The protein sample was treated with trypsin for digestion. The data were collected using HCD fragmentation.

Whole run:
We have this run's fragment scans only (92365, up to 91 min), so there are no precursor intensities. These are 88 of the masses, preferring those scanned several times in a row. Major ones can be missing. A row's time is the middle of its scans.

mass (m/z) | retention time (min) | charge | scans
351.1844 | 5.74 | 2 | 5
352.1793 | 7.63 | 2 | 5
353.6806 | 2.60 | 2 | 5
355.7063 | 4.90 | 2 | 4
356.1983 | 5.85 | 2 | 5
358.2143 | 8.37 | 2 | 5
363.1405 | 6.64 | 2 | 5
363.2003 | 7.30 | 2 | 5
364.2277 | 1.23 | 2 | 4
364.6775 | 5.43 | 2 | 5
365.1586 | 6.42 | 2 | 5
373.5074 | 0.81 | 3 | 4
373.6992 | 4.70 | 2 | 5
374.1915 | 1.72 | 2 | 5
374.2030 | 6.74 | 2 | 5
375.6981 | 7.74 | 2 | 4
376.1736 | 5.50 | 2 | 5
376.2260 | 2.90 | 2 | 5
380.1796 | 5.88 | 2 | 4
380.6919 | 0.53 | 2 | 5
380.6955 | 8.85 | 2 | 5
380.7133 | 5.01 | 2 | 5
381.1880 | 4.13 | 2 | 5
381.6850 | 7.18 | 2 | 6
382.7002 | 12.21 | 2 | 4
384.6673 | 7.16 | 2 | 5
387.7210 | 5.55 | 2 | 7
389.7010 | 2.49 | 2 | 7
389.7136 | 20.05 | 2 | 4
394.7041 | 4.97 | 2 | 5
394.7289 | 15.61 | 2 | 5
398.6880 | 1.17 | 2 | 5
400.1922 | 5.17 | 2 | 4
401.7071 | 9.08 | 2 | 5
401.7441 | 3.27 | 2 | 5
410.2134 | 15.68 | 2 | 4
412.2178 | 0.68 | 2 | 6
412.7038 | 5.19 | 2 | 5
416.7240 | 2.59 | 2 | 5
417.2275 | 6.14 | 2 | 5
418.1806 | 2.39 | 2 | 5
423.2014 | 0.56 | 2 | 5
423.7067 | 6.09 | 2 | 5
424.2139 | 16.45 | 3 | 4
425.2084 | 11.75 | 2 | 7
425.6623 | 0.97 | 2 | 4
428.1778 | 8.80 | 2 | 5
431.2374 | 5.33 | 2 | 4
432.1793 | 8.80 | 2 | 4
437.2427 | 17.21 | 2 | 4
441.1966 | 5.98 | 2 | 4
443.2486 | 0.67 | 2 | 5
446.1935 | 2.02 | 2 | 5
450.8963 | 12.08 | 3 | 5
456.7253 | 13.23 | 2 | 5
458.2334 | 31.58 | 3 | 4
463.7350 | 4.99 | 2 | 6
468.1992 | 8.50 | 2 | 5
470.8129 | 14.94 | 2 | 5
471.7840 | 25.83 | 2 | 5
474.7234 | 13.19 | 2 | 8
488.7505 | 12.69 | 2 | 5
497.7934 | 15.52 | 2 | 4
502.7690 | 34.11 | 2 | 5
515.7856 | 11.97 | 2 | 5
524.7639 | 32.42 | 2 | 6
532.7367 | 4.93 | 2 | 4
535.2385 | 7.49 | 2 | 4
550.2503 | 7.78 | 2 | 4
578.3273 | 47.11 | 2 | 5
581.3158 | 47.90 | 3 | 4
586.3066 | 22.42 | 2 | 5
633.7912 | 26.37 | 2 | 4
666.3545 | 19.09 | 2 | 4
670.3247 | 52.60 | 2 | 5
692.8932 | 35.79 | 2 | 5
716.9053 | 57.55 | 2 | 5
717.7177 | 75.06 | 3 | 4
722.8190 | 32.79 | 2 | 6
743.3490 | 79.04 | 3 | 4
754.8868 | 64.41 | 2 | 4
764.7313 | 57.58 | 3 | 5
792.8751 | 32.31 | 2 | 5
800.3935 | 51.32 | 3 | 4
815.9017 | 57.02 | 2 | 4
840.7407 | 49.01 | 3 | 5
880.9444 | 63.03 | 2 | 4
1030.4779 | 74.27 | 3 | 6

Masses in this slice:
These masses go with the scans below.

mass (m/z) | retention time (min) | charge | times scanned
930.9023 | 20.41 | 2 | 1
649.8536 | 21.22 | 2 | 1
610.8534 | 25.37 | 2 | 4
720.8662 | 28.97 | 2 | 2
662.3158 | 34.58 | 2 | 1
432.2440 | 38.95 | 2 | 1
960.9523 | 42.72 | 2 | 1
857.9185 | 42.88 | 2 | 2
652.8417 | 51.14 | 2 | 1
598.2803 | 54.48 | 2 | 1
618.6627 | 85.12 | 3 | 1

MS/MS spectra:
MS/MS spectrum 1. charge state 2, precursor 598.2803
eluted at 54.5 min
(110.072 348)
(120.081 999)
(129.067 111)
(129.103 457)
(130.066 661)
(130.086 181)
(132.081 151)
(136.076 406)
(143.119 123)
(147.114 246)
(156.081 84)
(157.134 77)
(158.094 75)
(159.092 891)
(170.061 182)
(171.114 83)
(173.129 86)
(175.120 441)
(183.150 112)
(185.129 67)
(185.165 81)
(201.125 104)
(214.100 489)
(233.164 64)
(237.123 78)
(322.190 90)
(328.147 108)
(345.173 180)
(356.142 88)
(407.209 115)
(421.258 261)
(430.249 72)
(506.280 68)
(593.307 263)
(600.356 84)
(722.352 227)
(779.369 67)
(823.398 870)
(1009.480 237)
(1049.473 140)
Top candidate: WWTEGDVFR [99%]
What each peak is: 120.081 [Imm-F]; 158.094 [y1-NH3]; 159.092 [Imm-W]; 175.120 [y1]; 322.190 [y2]; 345.173 [a2]; 421.258 [y3]; 593.307 [y5]; 722.352 [y6]; 823.398 [y7]; 1009.480 [y8]

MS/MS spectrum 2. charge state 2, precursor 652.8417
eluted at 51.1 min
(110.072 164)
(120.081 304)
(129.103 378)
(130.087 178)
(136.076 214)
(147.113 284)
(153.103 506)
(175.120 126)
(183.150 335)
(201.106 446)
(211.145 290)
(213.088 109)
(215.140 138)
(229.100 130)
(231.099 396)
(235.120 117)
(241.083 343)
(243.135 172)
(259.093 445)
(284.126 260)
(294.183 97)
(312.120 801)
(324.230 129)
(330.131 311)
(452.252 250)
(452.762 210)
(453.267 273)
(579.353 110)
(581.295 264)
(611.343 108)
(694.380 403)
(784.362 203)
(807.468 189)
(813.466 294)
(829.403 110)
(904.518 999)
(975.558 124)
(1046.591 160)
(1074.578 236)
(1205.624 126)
Top candidate: EEAAPLIESAFK [95%]
What each peak is: 120.081 [Imm-F]; 129.103 [y1-H2O]; 130.087 [y1-NH3]; 147.113 [y1]; 183.150 [internal PL-CO]; 211.145 [internal PL]; 215.140 [internal IE-CO]; 231.099 [a2]; 241.083 [b2-H2O]; 243.135 [internal IE]; 259.093 [b2]; 294.183 [y2]; 312.120 [b3-H2O]; 324.230 [internal PLI]; 330.131 [b3]; 452.252 [y4]; 452.762 [y8^2]; 581.295 [y5]; 611.343 [internal PLIESA]; 694.380 [y6]; 807.468 [y7]; 904.518 [y8]; 975.558 [y9]; 1046.591 [y10]

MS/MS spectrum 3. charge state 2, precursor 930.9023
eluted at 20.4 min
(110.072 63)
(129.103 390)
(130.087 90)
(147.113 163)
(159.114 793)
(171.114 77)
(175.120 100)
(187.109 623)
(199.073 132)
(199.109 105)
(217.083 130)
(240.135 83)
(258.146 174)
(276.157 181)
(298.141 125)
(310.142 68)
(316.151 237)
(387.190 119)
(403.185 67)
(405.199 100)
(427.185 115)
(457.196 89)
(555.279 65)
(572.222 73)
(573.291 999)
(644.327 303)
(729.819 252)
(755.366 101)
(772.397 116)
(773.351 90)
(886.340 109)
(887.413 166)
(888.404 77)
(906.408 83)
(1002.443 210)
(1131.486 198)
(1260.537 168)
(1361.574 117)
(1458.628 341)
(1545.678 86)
Top candidate: SVESPTEEDDQAPAEEK [99%]
What each peak is: 129.103 [y1-H2O]; 130.087 [y1-NH3]; 147.113 [y1]; 159.114 [a2]; 171.114 [internal PT-CO]; 187.109 [b2]; 199.073 [internal ES-H2O]; 199.109 [internal PT]; 217.083 [internal ES]; 240.135 [internal APA]; 258.146 [y2-H2O]; 276.157 [y2]; 298.141 [b3-H2O]; 316.151 [b3]; 387.190 [y3-H2O]; 403.185 [b4]; 405.199 [y3]; 427.185 [internal PAEE]; 457.196 [internal PTEE]; 555.279 [y5-H2O]; 572.222 [internal PTEED]; 573.291 [y5]; 644.327 [y6]; 729.819 [y13^2]; 755.366 [y7-NH3]; 887.413 [y8]; 1002.443 [y9]; 1131.486 [y10]; 1260.537 [y11]; 1361.574 [y12]; 1458.628 [y13]

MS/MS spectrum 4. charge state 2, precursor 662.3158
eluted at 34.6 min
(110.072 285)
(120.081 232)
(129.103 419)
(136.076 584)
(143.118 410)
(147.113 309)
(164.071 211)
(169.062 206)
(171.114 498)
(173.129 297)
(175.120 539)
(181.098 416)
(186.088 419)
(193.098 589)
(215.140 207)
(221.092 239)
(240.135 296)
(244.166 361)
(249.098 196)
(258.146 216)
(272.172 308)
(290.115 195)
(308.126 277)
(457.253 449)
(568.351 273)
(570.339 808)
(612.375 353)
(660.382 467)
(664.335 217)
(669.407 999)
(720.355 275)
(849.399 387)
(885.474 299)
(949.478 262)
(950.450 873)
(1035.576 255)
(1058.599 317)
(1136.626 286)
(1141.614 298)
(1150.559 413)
Top candidate: GYSMGTDPTGLPK [99%]
What each peak is: 129.103 [y1-H2O]; 136.076 [Imm-Y]; 147.113 [y1]; 193.098 [a2]; 221.092 [b2]; 244.166 [y2]; 290.115 [b3-H2O]; 308.126 [b3]; 612.375 [y6]; 885.474 [y9]
Another precursor seems to contribute: VASLTEELSSER (2+, m/z 660.84): 171.114 [b2]; 175.120 [y1]; 258.146 [b3]; 720.355 [y6]; 849.399 [y7]; 950.450 [y8]; 1150.559 [y10]

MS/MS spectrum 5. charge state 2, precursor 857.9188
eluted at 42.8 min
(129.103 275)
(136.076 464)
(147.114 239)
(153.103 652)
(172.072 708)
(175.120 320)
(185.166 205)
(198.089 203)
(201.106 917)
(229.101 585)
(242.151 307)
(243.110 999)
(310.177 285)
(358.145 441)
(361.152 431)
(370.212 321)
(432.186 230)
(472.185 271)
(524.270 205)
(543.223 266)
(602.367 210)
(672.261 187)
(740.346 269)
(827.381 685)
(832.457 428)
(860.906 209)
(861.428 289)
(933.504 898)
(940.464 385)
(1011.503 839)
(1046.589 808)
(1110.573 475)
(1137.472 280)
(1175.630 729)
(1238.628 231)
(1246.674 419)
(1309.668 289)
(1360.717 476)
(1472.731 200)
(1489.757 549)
Top candidate: GNAYAQVAISTDDVYK [99%]
What each peak is: 129.103 [y1-H2O]; 136.076 [Imm-Y]; 147.114 [y1]; 172.072 [b2]; 243.110 [b3]; 310.177 [y2]; 370.212 [internal AQVA]; 524.270 [y4]; 740.346 [y6]; 827.381 [y7]; 940.464 [y8]; 1011.503 [y9]; 1110.573 [y10]; 1238.628 [y11]; 1309.668 [y12]; 1472.731 [y13]

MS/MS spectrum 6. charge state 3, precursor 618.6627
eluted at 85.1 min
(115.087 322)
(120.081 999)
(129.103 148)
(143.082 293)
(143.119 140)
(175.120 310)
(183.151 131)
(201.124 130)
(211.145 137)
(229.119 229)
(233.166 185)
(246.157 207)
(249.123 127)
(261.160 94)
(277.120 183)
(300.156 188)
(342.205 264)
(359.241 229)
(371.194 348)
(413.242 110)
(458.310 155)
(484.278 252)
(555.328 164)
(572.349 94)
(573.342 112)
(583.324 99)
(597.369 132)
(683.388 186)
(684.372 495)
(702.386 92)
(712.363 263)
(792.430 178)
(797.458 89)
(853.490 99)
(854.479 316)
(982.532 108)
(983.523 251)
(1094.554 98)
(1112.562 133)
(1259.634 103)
Top candidate: NGVTATDLVLTVTQMLR and a sodium ion in place of a proton (+21.982 Da), position not fixed by the fragments [20%]; alternatively AIRDVEIEHLKDM(+15.99)LR [5%]
The fragments do not clearly separate these candidates.
What each peak is, assuming the first: 175.120 [y1]; 792.430 [y14^2]

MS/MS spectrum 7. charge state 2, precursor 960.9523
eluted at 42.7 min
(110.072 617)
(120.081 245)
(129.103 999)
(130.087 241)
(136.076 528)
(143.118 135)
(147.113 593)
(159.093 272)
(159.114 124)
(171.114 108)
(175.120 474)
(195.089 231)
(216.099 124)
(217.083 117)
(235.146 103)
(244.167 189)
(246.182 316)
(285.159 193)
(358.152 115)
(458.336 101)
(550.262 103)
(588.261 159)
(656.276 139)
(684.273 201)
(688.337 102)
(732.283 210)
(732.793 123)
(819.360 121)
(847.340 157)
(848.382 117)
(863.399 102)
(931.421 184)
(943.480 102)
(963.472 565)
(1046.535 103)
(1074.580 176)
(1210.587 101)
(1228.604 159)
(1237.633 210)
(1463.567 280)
Top candidate: SEGSWHYSEEGVDLVVK [90%]
What each peak is: 110.072 [Imm-H]; 129.103 [y1-H2O]; 130.087 [y1-NH3]; 136.076 [Imm-Y]; 147.113 [y1]; 159.093 [Imm-W]; 217.083 [b2]; 246.182 [y2]; 458.336 [y4]; 684.273 [b6]; 732.283 [b13^2]; 847.340 [b7]; 1074.580 [y10]; 1237.633 [y11]; 1463.567 [b13]

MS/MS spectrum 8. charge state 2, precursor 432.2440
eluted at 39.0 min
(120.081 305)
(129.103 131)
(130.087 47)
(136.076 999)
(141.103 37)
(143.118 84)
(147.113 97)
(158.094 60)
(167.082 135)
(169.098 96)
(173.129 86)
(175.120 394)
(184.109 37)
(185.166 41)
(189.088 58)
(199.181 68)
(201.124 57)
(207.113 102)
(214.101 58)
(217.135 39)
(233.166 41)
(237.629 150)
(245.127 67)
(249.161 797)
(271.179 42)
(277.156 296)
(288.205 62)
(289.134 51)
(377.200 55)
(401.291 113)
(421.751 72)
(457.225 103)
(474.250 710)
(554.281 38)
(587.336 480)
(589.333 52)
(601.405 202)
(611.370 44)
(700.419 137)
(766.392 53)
Top candidate: YLLPAMR [95%]
What each peak is: 136.076 [Imm-Y]; 141.103 [internal PA-CO]; 158.094 [y1-NH3]; 169.098 [internal PA]; 175.120 [y1]; 237.629 [y4^2]; 249.161 [a2]; 277.156 [b2]; 289.134 [y2-NH3]; 377.200 [y3]; 457.225 [y4-NH3]; 474.250 [y4]; 587.336 [y5]; 700.419 [y6]

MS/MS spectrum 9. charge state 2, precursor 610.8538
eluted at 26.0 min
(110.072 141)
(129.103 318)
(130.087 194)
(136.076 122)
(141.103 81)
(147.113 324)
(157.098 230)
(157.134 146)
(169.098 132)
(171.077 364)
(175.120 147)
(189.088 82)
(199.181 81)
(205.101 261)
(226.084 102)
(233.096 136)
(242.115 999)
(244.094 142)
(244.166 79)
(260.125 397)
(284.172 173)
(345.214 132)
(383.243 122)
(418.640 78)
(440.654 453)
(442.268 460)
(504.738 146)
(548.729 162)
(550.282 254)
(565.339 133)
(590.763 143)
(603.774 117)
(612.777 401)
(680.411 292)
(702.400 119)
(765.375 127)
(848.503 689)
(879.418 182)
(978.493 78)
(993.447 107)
Top candidate: no peptide assigned

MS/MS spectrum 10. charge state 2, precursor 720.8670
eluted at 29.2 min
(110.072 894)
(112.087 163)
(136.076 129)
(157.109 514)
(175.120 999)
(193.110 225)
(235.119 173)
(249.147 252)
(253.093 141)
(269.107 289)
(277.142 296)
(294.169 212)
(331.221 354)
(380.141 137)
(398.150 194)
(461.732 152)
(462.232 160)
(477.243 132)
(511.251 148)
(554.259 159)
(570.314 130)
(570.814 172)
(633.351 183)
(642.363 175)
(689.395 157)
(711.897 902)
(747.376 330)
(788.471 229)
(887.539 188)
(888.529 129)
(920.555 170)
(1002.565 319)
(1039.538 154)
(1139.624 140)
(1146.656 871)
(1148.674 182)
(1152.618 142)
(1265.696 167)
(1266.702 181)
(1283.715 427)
Top candidate: HMEIIEEIDRR [90%]
What each peak is: 110.072 [Imm-H]; 112.087 [Imm-R-NH3]; 157.109 [y1-H2O]; 175.120 [y1]; 269.107 [b2]; 331.221 [y2]; 380.141 [b3-H2O]; 398.150 [b3]
Another precursor seems to contribute: STIHDVVLVGGSTR (2+, m/z 720.89): 477.243 [y5]; 554.259 [b5]; 689.395 [y7]; 1002.565 [y10]; 1139.624 [y11]

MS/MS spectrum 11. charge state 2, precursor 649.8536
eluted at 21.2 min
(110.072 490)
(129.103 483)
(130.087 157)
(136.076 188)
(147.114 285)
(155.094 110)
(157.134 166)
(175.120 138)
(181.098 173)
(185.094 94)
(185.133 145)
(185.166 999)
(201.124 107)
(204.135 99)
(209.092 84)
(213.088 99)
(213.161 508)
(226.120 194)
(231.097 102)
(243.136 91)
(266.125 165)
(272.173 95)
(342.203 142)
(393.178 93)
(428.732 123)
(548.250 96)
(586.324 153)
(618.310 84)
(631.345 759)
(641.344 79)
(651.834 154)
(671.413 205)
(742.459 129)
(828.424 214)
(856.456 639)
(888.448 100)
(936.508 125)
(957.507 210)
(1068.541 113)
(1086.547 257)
Top candidate: VIETPQPNSSVK [90%]
What each peak is: 129.103 [y1-H2O]; 130.087 [y1-NH3]; 147.114 [y1]; 185.166 [a2]; 213.088 [internal ET-H2O]; 213.161 [b2]; 226.120 [internal PQ]; 231.097 [internal ET]; 243.136 [internal IE]; 342.203 [b3]; 428.732 [y8^2]; 631.345 [y6]; 641.344 [precursor-NH3^2]; 856.456 [y8]; 957.507 [y9]; 1068.541 [y10-H2O]; 1086.547 [y10]

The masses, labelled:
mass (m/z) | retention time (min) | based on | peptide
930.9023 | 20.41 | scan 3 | SVESPTEEDDQAPAEEK
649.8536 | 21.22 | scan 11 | VIETPQPNSSVK
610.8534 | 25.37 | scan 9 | not assigned
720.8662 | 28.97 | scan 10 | HMEIIEEIDRR
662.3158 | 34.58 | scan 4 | GYSMGTDPTGLPK
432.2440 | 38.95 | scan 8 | YLLPAMR
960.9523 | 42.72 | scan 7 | SEGSWHYSEEGVDLVVK
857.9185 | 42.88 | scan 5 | GNAYAQVAISTDDVYK
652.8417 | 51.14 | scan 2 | EEAAPLIESAFK
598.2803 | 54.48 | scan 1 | WWTEGDVFR
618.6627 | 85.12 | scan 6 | NGVTATDLVLTVTQMLR with a sodium ion in place of a proton (+21.982 Da) (unlocalised) (only a guess)